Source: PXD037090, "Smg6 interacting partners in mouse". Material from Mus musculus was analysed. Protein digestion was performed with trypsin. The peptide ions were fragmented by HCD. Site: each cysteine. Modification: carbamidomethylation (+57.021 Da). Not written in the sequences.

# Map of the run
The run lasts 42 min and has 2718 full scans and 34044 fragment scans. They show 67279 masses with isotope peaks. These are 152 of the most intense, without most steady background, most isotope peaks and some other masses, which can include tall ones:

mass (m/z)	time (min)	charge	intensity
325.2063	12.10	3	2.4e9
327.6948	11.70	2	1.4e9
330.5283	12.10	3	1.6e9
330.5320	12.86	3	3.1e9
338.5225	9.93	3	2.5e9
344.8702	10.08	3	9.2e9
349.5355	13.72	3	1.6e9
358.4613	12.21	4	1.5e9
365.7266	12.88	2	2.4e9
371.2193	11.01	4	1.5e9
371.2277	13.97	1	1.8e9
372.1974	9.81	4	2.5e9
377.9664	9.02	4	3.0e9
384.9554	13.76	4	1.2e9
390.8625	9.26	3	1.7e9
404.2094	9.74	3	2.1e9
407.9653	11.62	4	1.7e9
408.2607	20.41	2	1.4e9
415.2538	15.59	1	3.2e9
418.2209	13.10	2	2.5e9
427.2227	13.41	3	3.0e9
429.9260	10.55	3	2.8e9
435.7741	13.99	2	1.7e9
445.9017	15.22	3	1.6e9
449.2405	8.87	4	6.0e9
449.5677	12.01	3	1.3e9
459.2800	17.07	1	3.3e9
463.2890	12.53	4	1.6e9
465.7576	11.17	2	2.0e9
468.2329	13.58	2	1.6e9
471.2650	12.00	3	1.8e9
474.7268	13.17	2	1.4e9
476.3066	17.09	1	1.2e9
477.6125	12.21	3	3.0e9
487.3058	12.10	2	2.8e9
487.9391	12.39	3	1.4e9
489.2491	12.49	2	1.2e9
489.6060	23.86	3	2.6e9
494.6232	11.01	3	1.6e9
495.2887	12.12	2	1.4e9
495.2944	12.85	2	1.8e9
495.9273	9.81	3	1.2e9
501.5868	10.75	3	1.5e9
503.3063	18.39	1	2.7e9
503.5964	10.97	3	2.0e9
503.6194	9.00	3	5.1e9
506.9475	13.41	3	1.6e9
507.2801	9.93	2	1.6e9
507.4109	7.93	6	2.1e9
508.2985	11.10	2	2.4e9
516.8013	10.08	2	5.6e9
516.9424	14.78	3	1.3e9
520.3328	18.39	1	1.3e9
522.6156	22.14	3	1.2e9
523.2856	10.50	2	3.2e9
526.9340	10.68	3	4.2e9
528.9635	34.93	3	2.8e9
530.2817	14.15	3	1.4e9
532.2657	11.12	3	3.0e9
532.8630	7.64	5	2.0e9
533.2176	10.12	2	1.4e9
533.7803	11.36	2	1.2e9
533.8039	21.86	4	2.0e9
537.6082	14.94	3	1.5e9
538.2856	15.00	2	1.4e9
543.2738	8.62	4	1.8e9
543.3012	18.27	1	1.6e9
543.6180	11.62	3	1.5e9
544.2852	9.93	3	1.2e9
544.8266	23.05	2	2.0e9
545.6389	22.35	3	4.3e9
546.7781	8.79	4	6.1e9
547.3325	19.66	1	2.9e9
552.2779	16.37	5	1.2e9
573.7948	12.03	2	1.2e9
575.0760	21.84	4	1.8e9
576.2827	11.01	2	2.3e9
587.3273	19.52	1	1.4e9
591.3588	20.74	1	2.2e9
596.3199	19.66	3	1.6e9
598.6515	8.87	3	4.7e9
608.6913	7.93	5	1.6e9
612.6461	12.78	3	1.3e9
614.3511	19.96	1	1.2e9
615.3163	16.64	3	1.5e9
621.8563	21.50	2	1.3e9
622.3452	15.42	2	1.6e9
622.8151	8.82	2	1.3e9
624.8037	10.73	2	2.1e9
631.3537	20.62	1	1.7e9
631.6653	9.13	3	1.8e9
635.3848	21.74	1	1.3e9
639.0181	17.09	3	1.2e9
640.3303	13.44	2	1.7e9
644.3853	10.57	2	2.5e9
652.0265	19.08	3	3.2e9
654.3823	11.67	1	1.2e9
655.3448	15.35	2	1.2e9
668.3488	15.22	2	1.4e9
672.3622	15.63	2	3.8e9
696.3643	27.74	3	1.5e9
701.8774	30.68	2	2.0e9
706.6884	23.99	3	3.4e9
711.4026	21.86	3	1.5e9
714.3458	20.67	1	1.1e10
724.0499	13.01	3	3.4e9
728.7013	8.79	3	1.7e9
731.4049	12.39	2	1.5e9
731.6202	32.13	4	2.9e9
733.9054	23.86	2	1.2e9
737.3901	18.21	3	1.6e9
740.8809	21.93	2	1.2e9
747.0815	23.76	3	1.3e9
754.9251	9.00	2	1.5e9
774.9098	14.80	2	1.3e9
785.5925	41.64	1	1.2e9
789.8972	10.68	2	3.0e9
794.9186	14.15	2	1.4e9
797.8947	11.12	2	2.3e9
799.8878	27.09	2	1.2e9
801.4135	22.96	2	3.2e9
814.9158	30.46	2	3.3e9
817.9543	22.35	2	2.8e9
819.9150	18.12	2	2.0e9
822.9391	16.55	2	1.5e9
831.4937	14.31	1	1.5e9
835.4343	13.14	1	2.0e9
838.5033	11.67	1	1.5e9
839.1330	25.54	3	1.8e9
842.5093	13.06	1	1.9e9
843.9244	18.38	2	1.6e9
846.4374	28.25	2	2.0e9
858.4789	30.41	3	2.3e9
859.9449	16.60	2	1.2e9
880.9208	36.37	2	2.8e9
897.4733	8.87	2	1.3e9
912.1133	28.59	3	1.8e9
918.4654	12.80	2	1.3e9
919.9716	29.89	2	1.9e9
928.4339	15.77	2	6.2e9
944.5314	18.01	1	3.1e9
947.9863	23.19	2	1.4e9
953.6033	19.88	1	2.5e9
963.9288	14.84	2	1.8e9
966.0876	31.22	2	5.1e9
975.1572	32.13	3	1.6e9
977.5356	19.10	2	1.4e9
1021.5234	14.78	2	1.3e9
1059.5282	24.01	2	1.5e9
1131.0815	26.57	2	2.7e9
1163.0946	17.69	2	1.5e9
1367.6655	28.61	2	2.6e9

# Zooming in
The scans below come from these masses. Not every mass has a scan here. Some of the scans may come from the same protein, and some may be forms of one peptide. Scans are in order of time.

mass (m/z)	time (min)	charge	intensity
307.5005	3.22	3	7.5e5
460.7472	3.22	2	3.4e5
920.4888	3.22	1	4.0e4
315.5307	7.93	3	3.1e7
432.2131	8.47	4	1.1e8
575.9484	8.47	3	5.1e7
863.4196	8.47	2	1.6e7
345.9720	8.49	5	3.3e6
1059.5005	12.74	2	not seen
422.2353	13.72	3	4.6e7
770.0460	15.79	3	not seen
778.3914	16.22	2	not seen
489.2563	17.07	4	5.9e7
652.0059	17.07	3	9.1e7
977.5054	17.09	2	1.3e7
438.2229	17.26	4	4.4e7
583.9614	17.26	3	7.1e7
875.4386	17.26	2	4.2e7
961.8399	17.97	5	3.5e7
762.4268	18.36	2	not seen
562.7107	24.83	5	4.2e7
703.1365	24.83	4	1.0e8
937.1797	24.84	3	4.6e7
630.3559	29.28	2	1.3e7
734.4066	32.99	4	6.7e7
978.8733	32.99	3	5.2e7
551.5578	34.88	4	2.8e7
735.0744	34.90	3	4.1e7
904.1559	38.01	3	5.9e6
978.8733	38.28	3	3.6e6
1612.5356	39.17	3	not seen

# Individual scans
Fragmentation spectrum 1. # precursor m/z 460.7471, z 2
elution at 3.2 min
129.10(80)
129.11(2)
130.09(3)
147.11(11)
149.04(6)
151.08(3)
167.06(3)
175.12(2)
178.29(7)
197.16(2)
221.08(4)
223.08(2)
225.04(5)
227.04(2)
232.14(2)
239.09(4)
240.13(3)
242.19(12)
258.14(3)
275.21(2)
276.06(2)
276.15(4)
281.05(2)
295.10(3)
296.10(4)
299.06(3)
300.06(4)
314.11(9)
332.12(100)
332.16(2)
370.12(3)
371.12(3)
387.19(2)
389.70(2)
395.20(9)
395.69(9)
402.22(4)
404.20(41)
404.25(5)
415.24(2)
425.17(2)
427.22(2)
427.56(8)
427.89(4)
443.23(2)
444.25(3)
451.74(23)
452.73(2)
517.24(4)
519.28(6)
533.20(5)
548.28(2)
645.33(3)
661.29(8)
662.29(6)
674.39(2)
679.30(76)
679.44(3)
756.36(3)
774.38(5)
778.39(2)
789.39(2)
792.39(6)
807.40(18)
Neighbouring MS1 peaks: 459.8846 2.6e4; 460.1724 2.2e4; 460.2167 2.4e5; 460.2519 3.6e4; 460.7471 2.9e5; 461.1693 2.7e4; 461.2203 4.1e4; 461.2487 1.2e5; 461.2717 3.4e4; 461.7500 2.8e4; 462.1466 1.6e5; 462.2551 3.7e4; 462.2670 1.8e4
Peak assignments:
129.10 y1-H2O
130.09 y1-NH3
147.11 y1
242.19 b2
258.14 y2-H2O
276.06 internal CD
276.15 y2
395.20 y6-H2O++
395.69 y6-NH3++
402.22 b3
404.20 y6++
404.25 y3
451.74 precursor-H2O++
517.24 b4
519.28 y4
533.20 internal CDKE
645.33 b5
661.29 y5-H2O
679.30 y5
756.36 b6-H2O
774.38 b6
789.39 y6-H2O
807.40 y6
Top hit: IKCDKEK
How sure: high
From: Endoplasmin (Hsp90b1, P08113)

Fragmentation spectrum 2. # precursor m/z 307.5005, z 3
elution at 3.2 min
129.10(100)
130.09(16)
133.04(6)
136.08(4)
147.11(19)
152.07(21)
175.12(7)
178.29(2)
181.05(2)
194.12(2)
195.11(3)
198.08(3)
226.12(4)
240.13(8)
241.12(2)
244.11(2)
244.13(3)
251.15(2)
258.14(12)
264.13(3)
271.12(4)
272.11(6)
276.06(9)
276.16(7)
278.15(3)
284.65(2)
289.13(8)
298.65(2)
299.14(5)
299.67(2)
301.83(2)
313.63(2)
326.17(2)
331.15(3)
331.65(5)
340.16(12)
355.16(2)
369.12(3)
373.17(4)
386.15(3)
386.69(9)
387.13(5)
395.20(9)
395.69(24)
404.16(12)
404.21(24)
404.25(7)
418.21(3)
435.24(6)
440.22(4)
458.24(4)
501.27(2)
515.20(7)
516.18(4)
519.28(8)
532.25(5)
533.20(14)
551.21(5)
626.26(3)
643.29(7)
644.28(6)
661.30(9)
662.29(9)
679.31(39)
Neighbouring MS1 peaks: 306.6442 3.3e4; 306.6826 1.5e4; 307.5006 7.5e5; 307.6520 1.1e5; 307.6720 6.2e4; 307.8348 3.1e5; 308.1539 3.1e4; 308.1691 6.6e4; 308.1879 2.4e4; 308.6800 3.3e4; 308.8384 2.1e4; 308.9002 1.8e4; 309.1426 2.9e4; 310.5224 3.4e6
Same neutral mass as scan 1, at another charge and at about the same time. The peaks in common include that scan's y1, y2, y3, y4, y5 and y6++.
Peak assignments:
129.10 y1-H2O
130.09 y1-NH3
133.04 immonium C(cam)
147.11 y1
194.12 y3-NH3++
258.14 y2-H2O
276.16 y2
301.83 precursor-NH3+++
331.15 y5-H2O++
331.65 y5-NH3++
340.16 y5++
355.16 internal DKE-H2O
373.17 internal DKE
395.20 y6-H2O++
395.69 y6-NH3++
404.16 internal KCD
404.21 y6++
404.25 y3
501.27 y4-H2O
519.28 y4
532.25 internal KCDK
533.20 internal CDKE
661.30 y5-H2O
662.29 y5-NH3
679.31 y5
Top hit: IKCDKEK
How sure: high
From: Endoplasmin (Hsp90b1, P08113)

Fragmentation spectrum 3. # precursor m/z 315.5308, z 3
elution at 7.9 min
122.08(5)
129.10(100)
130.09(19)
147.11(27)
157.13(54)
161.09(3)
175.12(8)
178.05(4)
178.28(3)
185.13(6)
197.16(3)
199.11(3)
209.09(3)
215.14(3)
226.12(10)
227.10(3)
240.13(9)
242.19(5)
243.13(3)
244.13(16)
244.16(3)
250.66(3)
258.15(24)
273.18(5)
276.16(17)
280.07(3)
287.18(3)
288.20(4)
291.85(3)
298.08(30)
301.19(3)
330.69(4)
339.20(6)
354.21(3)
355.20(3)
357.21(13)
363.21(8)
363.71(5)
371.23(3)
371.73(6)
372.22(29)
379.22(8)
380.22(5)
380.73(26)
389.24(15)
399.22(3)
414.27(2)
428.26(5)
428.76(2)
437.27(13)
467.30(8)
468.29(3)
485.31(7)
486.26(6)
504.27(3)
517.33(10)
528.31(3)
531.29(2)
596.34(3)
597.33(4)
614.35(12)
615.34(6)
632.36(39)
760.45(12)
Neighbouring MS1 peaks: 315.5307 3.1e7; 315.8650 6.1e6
Peak assignments:
129.10 y1-H2O
130.09 y1-NH3
147.11 y1
157.13 a2
185.13 b2
215.14 internal IE-CO
242.19 internal LK
243.13 internal IE
244.13 internal KD
250.66 y4-NH3++
258.15 y2-H2O
276.16 y2
291.85 y7+++
357.21 internal LKD
371.23 y3-H2O
371.73 y6-H2O++
372.22 y6-NH3++
380.73 y6++
389.24 y3
428.76 y7-NH3++
437.27 y7++
485.31 internal LKDK
486.26 internal DKIE
517.33 y4
614.35 y5-H2O
632.36 y5
760.45 y6
Top hit: ALKDKIEK
How sure: high
From: Endoplasmin (Hsp90b1, P08113)

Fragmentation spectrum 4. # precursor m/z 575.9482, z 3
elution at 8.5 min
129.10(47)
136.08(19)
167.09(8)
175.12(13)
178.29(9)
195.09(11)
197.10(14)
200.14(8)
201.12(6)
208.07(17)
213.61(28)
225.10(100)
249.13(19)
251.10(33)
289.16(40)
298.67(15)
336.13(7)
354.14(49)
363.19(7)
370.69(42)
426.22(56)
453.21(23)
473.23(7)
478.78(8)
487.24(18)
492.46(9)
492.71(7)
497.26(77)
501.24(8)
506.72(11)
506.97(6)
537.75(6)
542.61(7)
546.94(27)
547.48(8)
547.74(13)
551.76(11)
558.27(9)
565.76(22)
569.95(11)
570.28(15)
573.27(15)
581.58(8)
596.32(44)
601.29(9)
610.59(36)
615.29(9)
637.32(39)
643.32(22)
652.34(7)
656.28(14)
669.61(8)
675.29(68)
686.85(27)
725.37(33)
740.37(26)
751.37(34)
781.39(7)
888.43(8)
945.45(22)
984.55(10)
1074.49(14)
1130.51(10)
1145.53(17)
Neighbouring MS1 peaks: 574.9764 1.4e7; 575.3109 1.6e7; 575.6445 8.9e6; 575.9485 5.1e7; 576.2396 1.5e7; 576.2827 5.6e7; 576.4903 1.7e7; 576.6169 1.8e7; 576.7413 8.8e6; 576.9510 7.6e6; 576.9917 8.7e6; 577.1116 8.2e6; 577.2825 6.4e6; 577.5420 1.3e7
Peak assignments:
136.08 immonium Y
167.09 internal HG-CO
175.12 y1
195.09 internal HG
197.10 a2
200.14 internal KA
213.61 y4++
225.10 b2
249.13 y5++
289.16 y3
298.67 y6++
336.13 b3-H2O
354.14 b3
363.19 y7++
426.22 y4
453.21 b4
473.23 y9++
497.26 y5
501.24 b9++
537.75 y10++
546.94 y15+++
565.76 b10++
569.95 precursor-H2O+++
570.28 precursor-H2O+++ isotope
573.27 y11++
596.32 y6
615.29 b11++
637.32 y12++
652.34 b6
686.85 y13++
725.37 y7
751.37 y14++
781.39 b7
888.43 y8
945.45 y9
1074.49 y10
1130.51 b10
1145.53 y11
Top hit: SHEVKAEGYEVAHGGR
How sure: high
From: Serine/threonine-protein phosphatase 5 (Ppp5c, Q60676)

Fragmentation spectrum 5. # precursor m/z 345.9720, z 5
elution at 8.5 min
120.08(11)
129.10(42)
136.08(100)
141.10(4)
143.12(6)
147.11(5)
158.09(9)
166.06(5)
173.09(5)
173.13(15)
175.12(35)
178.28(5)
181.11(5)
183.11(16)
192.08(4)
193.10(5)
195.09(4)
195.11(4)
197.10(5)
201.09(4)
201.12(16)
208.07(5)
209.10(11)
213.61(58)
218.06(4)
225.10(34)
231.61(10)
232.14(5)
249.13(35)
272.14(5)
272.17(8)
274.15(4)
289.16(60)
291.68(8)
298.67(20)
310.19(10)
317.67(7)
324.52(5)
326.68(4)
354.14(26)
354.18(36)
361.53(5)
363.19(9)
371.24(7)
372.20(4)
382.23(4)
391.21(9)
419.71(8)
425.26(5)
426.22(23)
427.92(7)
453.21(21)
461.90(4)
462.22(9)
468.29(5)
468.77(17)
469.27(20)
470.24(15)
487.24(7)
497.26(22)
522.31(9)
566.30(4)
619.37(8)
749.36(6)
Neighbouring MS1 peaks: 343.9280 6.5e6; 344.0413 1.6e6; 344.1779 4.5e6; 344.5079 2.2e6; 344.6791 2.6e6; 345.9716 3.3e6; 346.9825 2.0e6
Same neutral mass as scan 4, at another charge and at about the same time. Shared peaks include scan 4's y1, y3, y4, y4++, y5, y5++, y6++ and y7++.
Peak assignments:
136.08 immonium Y
158.09 y1-NH3
173.09 internal AE-CO
175.12 y1
181.11 internal AH-CO
195.09 internal HG
197.10 a2
201.09 internal AE
209.10 internal AH
213.61 y4++
225.10 b2
232.14 y2
249.13 y5++
272.14 y3-NH3
289.16 y3
298.67 y6++
317.67 b6-H2O++
326.68 b6++
354.14 b3
354.18 y7-H2O++
363.19 y7++
419.71 b8++
426.22 y4
453.21 b4
497.26 y5
Top hit: SHEVKAEGYEVAHGGR
How sure: high
From: Serine/threonine-protein phosphatase 5 (Ppp5c, Q60676)

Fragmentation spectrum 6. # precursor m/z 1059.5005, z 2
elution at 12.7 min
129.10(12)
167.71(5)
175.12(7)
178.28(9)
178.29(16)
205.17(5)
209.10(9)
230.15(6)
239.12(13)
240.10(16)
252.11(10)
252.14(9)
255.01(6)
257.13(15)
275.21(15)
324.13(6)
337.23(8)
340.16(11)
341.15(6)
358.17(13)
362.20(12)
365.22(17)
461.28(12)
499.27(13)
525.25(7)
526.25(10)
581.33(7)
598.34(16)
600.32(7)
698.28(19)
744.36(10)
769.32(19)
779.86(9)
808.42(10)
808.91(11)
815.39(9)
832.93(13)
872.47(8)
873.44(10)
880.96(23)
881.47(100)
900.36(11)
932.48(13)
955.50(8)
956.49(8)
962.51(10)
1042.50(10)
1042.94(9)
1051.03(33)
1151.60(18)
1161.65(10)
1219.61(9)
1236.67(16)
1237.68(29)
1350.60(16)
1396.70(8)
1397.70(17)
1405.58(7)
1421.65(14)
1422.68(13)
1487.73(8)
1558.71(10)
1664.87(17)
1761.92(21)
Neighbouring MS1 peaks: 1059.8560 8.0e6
Peak assignments: none made
Top hit: no confident match

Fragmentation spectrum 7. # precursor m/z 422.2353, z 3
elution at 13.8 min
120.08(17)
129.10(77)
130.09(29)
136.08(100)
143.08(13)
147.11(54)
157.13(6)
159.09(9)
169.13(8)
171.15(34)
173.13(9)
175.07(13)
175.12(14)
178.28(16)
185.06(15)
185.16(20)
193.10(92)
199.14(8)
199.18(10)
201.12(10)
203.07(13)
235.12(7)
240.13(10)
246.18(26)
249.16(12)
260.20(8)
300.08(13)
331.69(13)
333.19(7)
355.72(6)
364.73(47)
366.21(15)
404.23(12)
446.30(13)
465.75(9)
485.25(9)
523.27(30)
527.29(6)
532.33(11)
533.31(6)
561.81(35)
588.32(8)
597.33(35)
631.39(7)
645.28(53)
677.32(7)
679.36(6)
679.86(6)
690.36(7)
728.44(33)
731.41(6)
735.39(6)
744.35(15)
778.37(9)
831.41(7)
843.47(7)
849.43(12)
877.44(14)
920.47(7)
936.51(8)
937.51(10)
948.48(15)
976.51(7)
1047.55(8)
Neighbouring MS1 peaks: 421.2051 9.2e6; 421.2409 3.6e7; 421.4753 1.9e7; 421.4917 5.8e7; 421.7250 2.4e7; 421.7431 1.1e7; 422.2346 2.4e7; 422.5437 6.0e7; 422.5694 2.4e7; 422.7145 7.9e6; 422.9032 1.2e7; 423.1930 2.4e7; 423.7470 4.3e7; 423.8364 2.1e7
Peak assignments:
129.10 y1-H2O
130.09 y1-NH3
136.08 immonium Y
143.08 b2
147.11 y1
173.13 y3++
246.18 y2
446.30 y4
527.29 b5
561.81 y9++
588.32 y10-H2O++
597.33 y10++
690.36 b6
Top hit: AALRDYETVVK
How sure: high
From: Serine/threonine-protein phosphatase 5 (Ppp5c, Q60676)
Likely interfering peptide: GYDSDPVKAWK [z=3] - y2 333.19, y3 404.23, y4 532.33, y5 631.39, y6 728.44, y7 843.47

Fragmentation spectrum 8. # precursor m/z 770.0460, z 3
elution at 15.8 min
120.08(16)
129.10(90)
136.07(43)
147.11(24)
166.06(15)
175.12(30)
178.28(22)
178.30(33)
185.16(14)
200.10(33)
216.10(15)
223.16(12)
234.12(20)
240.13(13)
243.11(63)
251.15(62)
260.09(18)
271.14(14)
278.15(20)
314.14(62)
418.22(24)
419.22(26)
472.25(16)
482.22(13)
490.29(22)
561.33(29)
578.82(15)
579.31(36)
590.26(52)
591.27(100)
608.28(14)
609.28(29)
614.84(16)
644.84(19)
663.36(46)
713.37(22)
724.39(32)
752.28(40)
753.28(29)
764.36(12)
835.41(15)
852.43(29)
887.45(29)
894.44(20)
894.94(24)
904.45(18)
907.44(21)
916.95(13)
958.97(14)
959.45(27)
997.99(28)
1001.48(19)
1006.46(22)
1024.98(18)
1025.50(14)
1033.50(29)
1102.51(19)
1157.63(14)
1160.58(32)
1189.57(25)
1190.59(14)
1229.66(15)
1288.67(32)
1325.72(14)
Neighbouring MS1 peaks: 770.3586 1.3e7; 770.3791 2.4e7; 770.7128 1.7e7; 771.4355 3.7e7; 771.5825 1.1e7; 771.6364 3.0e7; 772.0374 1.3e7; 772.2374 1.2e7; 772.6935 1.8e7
Peak assignments:
129.10 y1-H2O
136.07 immonium Y
147.11 y1
243.11 b2
314.14 b3
490.29 y4
561.33 y5
724.39 y6
764.36 precursor-NH3+++
852.43 y15++
887.45 y7
997.99 y17++
1006.46 b9
1024.98 y18-NH3++
1033.50 y18++
1102.51 b10-NH3
1189.57 y10
Top hit: [Carbamyl]-AQAYQTGKDISTNYYASQKK
How sure: medium
From: Endoplasmin (Hsp90b1, P08113), if the peptide is right

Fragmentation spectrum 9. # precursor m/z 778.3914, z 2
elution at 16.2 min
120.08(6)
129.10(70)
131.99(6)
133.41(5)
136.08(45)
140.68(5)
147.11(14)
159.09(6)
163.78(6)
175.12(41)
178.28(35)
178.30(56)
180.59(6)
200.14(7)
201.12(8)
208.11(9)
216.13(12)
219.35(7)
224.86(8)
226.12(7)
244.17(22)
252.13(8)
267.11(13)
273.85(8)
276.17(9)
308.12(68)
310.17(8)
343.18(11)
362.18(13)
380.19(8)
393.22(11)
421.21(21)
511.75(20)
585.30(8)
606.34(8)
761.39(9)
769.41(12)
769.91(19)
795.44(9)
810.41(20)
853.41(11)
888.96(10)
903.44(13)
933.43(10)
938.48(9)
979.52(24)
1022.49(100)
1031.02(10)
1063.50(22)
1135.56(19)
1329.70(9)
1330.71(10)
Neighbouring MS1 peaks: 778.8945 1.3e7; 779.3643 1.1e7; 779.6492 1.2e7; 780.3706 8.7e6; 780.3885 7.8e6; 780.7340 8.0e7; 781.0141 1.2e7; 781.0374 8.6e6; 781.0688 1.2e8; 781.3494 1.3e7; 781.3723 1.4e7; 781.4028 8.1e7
Peak assignments:
136.08 immonium Y
175.12 y1
308.12 b3
421.21 b4
511.75 y9++
810.41 y7
1022.49 y9
1135.56 y10
Top hit: SGYLLPDTKAYGDR
How sure: fairly high
From: Endoplasmin (Hsp90b1, P08113)

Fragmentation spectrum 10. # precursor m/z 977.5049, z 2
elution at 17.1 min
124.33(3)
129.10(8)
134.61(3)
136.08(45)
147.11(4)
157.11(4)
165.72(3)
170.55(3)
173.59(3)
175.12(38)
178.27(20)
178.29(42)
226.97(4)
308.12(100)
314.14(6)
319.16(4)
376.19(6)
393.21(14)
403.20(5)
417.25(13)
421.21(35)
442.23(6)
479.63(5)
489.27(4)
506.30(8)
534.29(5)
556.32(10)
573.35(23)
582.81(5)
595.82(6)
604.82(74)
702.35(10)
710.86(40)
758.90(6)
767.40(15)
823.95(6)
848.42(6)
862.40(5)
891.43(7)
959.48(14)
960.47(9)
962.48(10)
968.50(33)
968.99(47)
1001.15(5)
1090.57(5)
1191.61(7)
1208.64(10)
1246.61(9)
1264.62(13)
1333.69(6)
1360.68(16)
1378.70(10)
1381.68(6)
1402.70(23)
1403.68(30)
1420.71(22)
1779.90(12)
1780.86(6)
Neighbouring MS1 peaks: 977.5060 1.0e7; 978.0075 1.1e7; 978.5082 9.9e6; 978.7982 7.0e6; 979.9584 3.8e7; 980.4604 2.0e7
Relative to scan 9, the neutral mass is about 398.23 Da heavier. Recurring here: scan 9's b3, b4 and y1. Moved by the same mass, divided by the ion's charge: scan 9's y7 to 1208.64 (y10 here), y9 to 1420.71 (y12 here), y9++ to 710.86 (y12++ here).
Peak assignments:
136.08 immonium Y
157.11 y1-H2O
175.12 y1
308.12 b3
314.14 internal PDT
393.21 a4
403.20 b4-H2O
417.25 y3
421.21 b4
442.23 internal PDTK
506.30 a5
534.29 b5
556.32 y4-NH3
573.35 y4
595.82 y10-H2O++
604.82 y10++
702.35 y12-NH3++
710.86 y12++
758.90 y13-NH3++
767.40 y13++
823.95 y14++
891.43 y7-NH3
962.48 y8-NH3
968.50 precursor-H2O++
968.99 precursor-NH3++
1090.57 y9-NH3
1191.61 b11-H2O
1208.64 y10
1381.68 b13
1402.70 y12-H2O
1403.68 y12-NH3
1420.71 y12
1779.90 b16
Top hit: SGYLLPDTKAYGDRIER
How sure: fairly high
From: Endoplasmin (Hsp90b1, P08113)

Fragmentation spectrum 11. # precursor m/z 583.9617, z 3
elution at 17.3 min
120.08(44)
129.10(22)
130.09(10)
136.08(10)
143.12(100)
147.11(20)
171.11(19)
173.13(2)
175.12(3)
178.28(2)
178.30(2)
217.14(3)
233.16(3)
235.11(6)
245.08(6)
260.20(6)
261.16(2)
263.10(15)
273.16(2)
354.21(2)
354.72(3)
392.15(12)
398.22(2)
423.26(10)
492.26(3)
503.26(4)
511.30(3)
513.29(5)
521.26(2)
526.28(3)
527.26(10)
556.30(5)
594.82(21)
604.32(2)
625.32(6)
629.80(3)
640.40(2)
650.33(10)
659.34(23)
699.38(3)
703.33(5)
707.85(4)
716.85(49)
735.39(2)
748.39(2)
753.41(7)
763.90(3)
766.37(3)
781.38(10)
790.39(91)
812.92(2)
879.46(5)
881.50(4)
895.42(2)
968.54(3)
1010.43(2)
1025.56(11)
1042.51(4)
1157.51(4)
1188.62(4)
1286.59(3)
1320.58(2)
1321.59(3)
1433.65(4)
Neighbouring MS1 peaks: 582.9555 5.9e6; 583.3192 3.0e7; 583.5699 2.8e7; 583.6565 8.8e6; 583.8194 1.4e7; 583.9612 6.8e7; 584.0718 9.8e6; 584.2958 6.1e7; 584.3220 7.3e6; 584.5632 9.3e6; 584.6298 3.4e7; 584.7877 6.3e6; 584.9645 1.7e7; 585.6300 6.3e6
Peak assignments:
120.08 immonium F
129.10 y1-H2O
130.09 y1-NH3
136.08 immonium Y
143.12 a2
147.11 y1
171.11 b2
233.16 internal LF-CO
235.11 internal FD-CO
245.08 internal DE
260.20 y2
261.16 internal LF
263.10 internal FD
392.15 internal FDE
423.26 y3
513.29 y9++
521.26 y4-NH3
527.26 y13+++
594.82 y10++
625.32 y5
650.33 y11-H2O++
659.34 y11++
707.85 y12-H2O++
716.85 y12++
753.41 y6
781.38 y13-H2O++
790.39 y13++
881.50 y7
968.54 y8
1025.56 y9
1188.62 y10
Top hit: GLFDEYGSKKSDYIK
How sure: high
From: Endoplasmin (Hsp90b1, P08113)

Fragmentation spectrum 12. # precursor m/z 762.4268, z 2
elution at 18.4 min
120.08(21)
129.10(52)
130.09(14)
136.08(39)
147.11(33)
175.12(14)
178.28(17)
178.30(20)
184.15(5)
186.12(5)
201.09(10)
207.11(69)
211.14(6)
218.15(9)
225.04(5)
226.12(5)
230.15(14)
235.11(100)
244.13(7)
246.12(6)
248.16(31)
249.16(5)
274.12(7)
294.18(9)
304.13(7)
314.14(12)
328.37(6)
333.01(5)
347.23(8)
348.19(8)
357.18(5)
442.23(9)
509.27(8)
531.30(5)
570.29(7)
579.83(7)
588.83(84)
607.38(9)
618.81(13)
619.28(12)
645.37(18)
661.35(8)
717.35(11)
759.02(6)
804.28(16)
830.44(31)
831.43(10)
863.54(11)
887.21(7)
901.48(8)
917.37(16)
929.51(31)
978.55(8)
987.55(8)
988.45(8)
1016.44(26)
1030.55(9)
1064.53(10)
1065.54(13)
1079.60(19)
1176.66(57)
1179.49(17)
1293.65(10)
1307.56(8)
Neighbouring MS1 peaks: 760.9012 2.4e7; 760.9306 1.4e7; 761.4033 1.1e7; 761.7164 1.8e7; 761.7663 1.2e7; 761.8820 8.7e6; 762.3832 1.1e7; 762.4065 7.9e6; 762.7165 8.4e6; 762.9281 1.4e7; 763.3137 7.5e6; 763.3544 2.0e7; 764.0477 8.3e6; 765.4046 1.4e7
Peak assignments:
120.08 immonium F
129.10 y1-H2O
130.09 y1-NH3
136.08 immonium Y
147.11 y1
207.11 a2
211.14 internal LP
230.15 y2-H2O
235.11 b2
244.13 internal DK
248.16 y2
314.14 internal PTD
347.23 y3
348.19 b3
442.23 internal PTDK
531.30 y9-H2O++
570.29 internal PTDKQ
579.83 y10-H2O++
588.83 y10++
607.38 y5
645.37 y11++
717.35 internal PTDKQF
863.54 y7
978.55 y8
1064.53 b9
1065.54 b9 isotope
1079.60 y9
1176.66 y10
Top hit: AYLPTDKQFLVTK
How sure: high
From: Ubiquitin-like-conjugating enzyme ATG3 (Atg3, Q9CPX6)

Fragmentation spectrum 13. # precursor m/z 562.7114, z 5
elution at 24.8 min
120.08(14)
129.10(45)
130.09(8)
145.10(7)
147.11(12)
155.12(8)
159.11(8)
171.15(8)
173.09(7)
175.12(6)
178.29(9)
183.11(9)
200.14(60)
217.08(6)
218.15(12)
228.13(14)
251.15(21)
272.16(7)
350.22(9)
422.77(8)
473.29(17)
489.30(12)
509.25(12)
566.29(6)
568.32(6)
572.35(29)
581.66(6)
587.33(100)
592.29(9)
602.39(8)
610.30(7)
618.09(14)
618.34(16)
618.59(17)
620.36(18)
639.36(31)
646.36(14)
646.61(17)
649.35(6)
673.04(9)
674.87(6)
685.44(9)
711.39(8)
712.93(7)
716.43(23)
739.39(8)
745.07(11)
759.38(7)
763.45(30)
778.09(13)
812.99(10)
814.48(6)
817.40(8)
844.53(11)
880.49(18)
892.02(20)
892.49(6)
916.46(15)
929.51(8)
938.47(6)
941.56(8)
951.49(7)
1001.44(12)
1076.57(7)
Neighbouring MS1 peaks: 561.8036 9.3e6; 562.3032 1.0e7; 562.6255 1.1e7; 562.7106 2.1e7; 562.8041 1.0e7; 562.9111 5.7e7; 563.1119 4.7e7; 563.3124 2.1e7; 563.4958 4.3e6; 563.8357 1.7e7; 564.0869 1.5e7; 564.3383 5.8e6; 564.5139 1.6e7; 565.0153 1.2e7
Peak assignments:
129.10 y1-H2O
130.09 y1-NH3
147.11 y1
200.14 a2
217.08 internal TD
218.15 y2
228.13 b2
251.15 internal LH
272.16 internal LGT
350.22 internal LHV
422.77 y8++
489.30 y5
568.32 y15+++
587.33 y16+++
602.39 y6
620.36 y17+++
639.36 y18+++
673.04 y19+++
711.39 y20+++
716.43 y7
745.07 y21+++
778.09 y22+++
844.53 y8
880.49 y16++
951.49 b9
Top hit: NLLHVTDTGVGMTREELVKNLGTIAK
How sure: high
From: Endoplasmin (Hsp90b1, P08113)

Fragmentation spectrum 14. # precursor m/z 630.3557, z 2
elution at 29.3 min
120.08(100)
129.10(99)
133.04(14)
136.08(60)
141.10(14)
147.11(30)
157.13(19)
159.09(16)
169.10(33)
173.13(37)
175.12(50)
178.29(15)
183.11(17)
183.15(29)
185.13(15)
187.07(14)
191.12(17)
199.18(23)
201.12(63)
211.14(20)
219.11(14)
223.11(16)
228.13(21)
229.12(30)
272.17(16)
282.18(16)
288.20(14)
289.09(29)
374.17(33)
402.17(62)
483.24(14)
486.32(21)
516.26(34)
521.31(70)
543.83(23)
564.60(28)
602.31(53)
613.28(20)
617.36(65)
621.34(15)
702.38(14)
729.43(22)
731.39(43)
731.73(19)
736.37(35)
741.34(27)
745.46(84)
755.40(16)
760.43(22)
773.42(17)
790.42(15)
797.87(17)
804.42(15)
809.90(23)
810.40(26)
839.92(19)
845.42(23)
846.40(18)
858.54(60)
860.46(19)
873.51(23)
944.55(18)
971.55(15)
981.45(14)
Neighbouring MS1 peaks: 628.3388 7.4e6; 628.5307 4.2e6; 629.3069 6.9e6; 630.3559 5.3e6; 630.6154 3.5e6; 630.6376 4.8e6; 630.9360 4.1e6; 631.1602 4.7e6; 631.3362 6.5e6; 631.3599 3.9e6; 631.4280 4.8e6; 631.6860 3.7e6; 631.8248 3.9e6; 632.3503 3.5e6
Peak assignments:
175.12 y1
288.20 y2
289.09 b2
374.17 a3
402.17 b3
486.32 y8++
543.83 y9++
617.36 y5
621.34 precursor-H2O++
745.46 y6
858.54 y7
Top hit: [Acetyl]-MDILKSEILR
How sure: high
From: Pre-mRNA-splicing factor 18 (Prpf18, Q8BM39)

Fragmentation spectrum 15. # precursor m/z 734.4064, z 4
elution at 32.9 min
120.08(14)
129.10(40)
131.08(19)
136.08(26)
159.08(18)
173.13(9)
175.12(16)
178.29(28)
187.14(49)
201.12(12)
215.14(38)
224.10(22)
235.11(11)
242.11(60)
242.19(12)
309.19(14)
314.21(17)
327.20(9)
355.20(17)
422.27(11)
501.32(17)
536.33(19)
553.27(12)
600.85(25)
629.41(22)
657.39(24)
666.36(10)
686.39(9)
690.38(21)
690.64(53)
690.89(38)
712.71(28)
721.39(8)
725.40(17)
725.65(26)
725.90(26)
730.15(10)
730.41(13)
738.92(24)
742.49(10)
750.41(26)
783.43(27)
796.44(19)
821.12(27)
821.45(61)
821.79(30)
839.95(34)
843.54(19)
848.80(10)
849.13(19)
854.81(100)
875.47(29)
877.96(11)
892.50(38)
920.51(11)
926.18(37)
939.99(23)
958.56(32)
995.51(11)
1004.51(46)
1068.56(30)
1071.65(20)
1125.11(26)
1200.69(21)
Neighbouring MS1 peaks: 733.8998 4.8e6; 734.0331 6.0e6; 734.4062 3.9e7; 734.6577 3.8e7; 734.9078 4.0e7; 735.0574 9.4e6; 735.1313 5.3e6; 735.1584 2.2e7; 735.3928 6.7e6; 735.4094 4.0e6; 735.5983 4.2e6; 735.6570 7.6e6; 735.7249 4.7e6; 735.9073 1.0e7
Peak assignments:
131.08 a2
136.08 immonium Y
159.08 b2
175.12 y1
187.14 internal TI-CO
215.14 internal TI
242.11 b3-H2O
242.19 internal LK
314.21 internal TLV
327.20 internal NLV
355.20 b4-H2O
422.27 y7++
501.32 y4
536.33 y9++
600.85 y10++
629.41 y5
657.39 y11++
712.71 y18+++
730.15 precursor-NH3++++
730.41 y12-NH3++
738.92 y12++
742.49 y6
750.41 y19+++
783.43 y20+++
796.44 y13++
821.12 y21+++
839.95 y14++
843.54 y7
854.81 y22+++
875.47 y15++
892.50 y23+++
926.18 y24+++
939.99 y16++
958.56 y8
995.51 y17-H2O++
1004.51 y17++
1068.56 y18++
1071.65 y9
1125.11 y19++
1200.69 y10
Top hit: GTTITLVLKEEASDYLELDTIKNLVR
How sure: high
From: Endoplasmin (Hsp90b1, P08113)

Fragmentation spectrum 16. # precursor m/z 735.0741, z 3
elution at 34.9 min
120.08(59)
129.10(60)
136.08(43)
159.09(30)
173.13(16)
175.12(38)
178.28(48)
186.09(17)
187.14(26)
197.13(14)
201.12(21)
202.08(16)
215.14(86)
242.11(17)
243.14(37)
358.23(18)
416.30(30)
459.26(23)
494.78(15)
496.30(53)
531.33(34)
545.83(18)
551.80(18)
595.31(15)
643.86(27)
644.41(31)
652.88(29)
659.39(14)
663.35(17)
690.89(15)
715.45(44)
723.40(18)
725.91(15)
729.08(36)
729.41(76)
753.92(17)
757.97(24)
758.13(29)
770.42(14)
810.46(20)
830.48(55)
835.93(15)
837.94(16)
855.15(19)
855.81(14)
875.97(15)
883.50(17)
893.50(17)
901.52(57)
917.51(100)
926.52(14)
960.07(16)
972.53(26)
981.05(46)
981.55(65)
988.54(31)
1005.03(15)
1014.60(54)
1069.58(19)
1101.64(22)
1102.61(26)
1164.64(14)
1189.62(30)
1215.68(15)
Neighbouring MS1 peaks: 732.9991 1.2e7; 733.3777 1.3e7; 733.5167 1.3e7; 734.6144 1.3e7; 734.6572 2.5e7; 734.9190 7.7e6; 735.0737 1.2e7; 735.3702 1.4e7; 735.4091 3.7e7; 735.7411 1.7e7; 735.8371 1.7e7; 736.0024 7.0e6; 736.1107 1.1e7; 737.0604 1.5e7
Peak assignments:
120.08 immonium F
173.13 internal IS-CO
175.12 y1
186.09 internal NA
201.12 internal IS
202.08 internal SN
215.14 a2
243.14 b2
358.23 y6++
416.30 y3
459.26 y8++
494.78 y9++
531.33 y4
551.80 y10++
595.31 y11++
643.86 b11++
644.41 y5
659.39 b5
715.45 y6
729.08 precursor-H2O+++
729.41 precursor-NH3+++
770.42 b6-H2O
830.48 y7
883.50 b7-H2O
901.52 b7
917.51 y8
972.53 y17-NH3++
981.05 y17++
981.55 y17++ isotope
988.54 y9
1014.60 b8
1101.64 b9
1189.62 y11
1215.68 b10
Top hit: EIFLRELISNASDALDKIR
How sure: high
From: Endoplasmin (Hsp90b1, P08113) (or a close relative)

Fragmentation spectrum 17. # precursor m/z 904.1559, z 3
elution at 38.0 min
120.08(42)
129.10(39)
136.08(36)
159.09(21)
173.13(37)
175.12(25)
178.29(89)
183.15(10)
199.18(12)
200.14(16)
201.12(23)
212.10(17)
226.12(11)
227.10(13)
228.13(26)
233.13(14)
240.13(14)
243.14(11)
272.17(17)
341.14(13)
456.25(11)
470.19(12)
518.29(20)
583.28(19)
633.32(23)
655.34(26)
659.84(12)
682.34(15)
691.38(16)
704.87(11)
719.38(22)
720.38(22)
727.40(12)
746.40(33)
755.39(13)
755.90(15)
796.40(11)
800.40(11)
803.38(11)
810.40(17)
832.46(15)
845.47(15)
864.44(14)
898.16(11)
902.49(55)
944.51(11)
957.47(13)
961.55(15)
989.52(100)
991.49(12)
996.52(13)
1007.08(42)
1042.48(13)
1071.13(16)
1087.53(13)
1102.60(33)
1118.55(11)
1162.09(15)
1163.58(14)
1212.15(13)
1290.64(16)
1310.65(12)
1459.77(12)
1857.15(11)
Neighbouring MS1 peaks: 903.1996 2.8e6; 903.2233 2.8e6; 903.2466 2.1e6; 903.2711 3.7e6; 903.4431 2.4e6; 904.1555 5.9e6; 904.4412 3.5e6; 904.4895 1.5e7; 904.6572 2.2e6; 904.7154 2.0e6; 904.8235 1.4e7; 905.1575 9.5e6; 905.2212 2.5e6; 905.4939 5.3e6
Peak assignments:
173.13 a2
175.12 y1
201.12 b2
341.14 internal PNE
470.19 internal PNEE
518.29 y4
633.32 y5
682.34 internal PNEEIV
746.40 y6
755.39 b13++
755.90 b13++ isotope
845.47 y7
864.44 b8-H2O
898.16 precursor-H2O+++
902.49 y8
989.52 y9
1102.60 y10
1212.15 b22++
1459.77 y13
Top hit: SLPNEEIVQKIEEVLSGVLDTELR
How sure: high
From: Protein SON (Son, Q9QX47)

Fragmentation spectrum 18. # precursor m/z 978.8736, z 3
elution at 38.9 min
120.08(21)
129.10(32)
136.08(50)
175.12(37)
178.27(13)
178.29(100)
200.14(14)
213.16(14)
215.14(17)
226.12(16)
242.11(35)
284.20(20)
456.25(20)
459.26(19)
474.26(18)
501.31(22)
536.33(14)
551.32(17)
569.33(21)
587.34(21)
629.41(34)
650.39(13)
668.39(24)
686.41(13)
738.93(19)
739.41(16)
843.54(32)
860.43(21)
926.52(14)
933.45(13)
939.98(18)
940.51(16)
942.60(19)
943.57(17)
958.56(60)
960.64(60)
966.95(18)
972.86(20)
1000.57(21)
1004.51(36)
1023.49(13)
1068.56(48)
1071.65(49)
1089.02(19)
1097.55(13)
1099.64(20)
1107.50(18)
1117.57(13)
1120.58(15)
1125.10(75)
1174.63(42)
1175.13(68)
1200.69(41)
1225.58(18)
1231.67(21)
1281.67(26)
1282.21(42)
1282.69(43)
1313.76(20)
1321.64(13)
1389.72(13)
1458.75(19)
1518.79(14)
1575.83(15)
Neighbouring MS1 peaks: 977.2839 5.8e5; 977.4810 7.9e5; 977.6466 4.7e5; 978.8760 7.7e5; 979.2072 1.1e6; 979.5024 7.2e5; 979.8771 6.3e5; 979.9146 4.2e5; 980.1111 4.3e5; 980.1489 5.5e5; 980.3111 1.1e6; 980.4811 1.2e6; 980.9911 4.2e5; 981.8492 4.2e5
Same neutral mass as scan 15, in a different charge state, but 6 min later. Shared peaks include scan 15's y9, y9++, y10, y12++, y16++, y17++, y18++ and y19++.
Peak assignments:
136.08 immonium Y
175.12 y1
213.16 internal LV
215.14 internal TI
242.11 b3-H2O
456.25 b5-H2O
474.26 b5
501.31 y4
536.33 y9++
569.33 b6-H2O
587.34 b6
629.41 y5
668.39 b7-H2O
686.41 b7
738.93 y12++
843.54 y7
939.98 y16++
958.56 y8
972.86 precursor-H2O+++
1004.51 y17++
1068.56 y18++
1071.65 y9
1125.10 y19++
1174.63 y20++
1175.13 y20++ isotope
1200.69 y10
1313.76 y11
1458.75 b14
Top hit: GTTITLVLKEEASDYLELDTIKNLVR
How sure: high
From: Endoplasmin (Hsp90b1, P08113)

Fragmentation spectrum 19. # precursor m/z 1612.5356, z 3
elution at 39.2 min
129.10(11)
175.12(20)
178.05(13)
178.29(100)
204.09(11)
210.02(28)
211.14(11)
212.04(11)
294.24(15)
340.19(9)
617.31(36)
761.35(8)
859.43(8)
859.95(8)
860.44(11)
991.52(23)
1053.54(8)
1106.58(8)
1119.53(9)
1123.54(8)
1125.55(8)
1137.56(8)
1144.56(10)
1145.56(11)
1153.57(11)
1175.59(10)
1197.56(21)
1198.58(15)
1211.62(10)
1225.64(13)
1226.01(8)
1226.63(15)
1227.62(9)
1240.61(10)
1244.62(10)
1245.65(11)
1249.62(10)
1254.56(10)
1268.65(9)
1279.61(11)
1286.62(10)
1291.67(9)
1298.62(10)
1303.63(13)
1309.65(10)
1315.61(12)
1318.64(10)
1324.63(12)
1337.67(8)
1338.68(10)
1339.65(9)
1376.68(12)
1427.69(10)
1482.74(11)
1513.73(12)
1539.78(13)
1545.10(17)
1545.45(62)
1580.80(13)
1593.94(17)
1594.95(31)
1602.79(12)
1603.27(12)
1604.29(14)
Peak assignments: none made
Top hit: none found

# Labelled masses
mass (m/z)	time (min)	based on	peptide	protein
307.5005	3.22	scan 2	IKCDKEK	Hsp90b1
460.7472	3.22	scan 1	IKCDKEK	Hsp90b1
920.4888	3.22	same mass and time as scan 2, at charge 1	IKCDKEK	Hsp90b1
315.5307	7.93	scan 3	ALKDKIEK	Hsp90b1
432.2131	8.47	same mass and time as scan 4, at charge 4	SHEVKAEGYEVAHGGR	Ppp5c
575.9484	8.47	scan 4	SHEVKAEGYEVAHGGR	Ppp5c
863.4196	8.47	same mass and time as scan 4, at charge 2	SHEVKAEGYEVAHGGR	Ppp5c
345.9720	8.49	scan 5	SHEVKAEGYEVAHGGR	Ppp5c
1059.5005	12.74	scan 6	unknown	-
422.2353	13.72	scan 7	AALRDYETVVK	Ppp5c
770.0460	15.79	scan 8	[Carbamyl]-AQAYQTGKDISTNYYASQKK (uncertain)	Hsp90b1, if the peptide is right
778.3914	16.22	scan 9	SGYLLPDTKAYGDR	Hsp90b1
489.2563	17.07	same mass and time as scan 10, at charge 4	SGYLLPDTKAYGDRIER	Hsp90b1
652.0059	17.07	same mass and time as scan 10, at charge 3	SGYLLPDTKAYGDRIER	Hsp90b1
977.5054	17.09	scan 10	SGYLLPDTKAYGDRIER	Hsp90b1
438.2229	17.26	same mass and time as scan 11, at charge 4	GLFDEYGSKKSDYIK	Hsp90b1
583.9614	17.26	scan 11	GLFDEYGSKKSDYIK	Hsp90b1
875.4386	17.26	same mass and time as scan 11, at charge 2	GLFDEYGSKKSDYIK	Hsp90b1
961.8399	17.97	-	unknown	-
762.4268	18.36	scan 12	AYLPTDKQFLVTK	Atg3
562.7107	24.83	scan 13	NLLHVTDTGVGMTREELVKNLGTIAK	Hsp90b1
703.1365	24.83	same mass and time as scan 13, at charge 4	NLLHVTDTGVGMTREELVKNLGTIAK	Hsp90b1
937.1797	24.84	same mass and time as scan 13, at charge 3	NLLHVTDTGVGMTREELVKNLGTIAK	Hsp90b1
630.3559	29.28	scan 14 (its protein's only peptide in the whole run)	[Acetyl]-MDILKSEILR	Prpf18 (rests on one peptide)
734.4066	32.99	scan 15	GTTITLVLKEEASDYLELDTIKNLVR	Hsp90b1
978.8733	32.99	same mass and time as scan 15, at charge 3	GTTITLVLKEEASDYLELDTIKNLVR	Hsp90b1
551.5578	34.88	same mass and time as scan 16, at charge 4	EIFLRELISNASDALDKIR	Hsp90b1 (or a close relative)
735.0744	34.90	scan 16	EIFLRELISNASDALDKIR	Hsp90b1 (or a close relative)
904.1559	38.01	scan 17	SLPNEEIVQKIEEVLSGVLDTELR	Son
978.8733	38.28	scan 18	GTTITLVLKEEASDYLELDTIKNLVR	Hsp90b1
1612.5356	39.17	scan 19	unknown	-

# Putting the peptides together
- Scans 1, 2, 3, 9, 10, 11, 13, 15, 16 and 18: 8 peptides of Endoplasmin (Hsp90b1, P08113). These scans cover residues 98-116, 136-168, 244-269, 396-410, 626-633 and 725-741 of its 802 residues. 1 of the peptides could also come from a close relative. Scan 8 may belong here too.
- Scans 4, 5 and 7: 2 peptides of Serine/threonine-protein phosphatase 5 (Ppp5c, Q60676). These scans cover residues 114-124 and 426-441 of its 499 residues.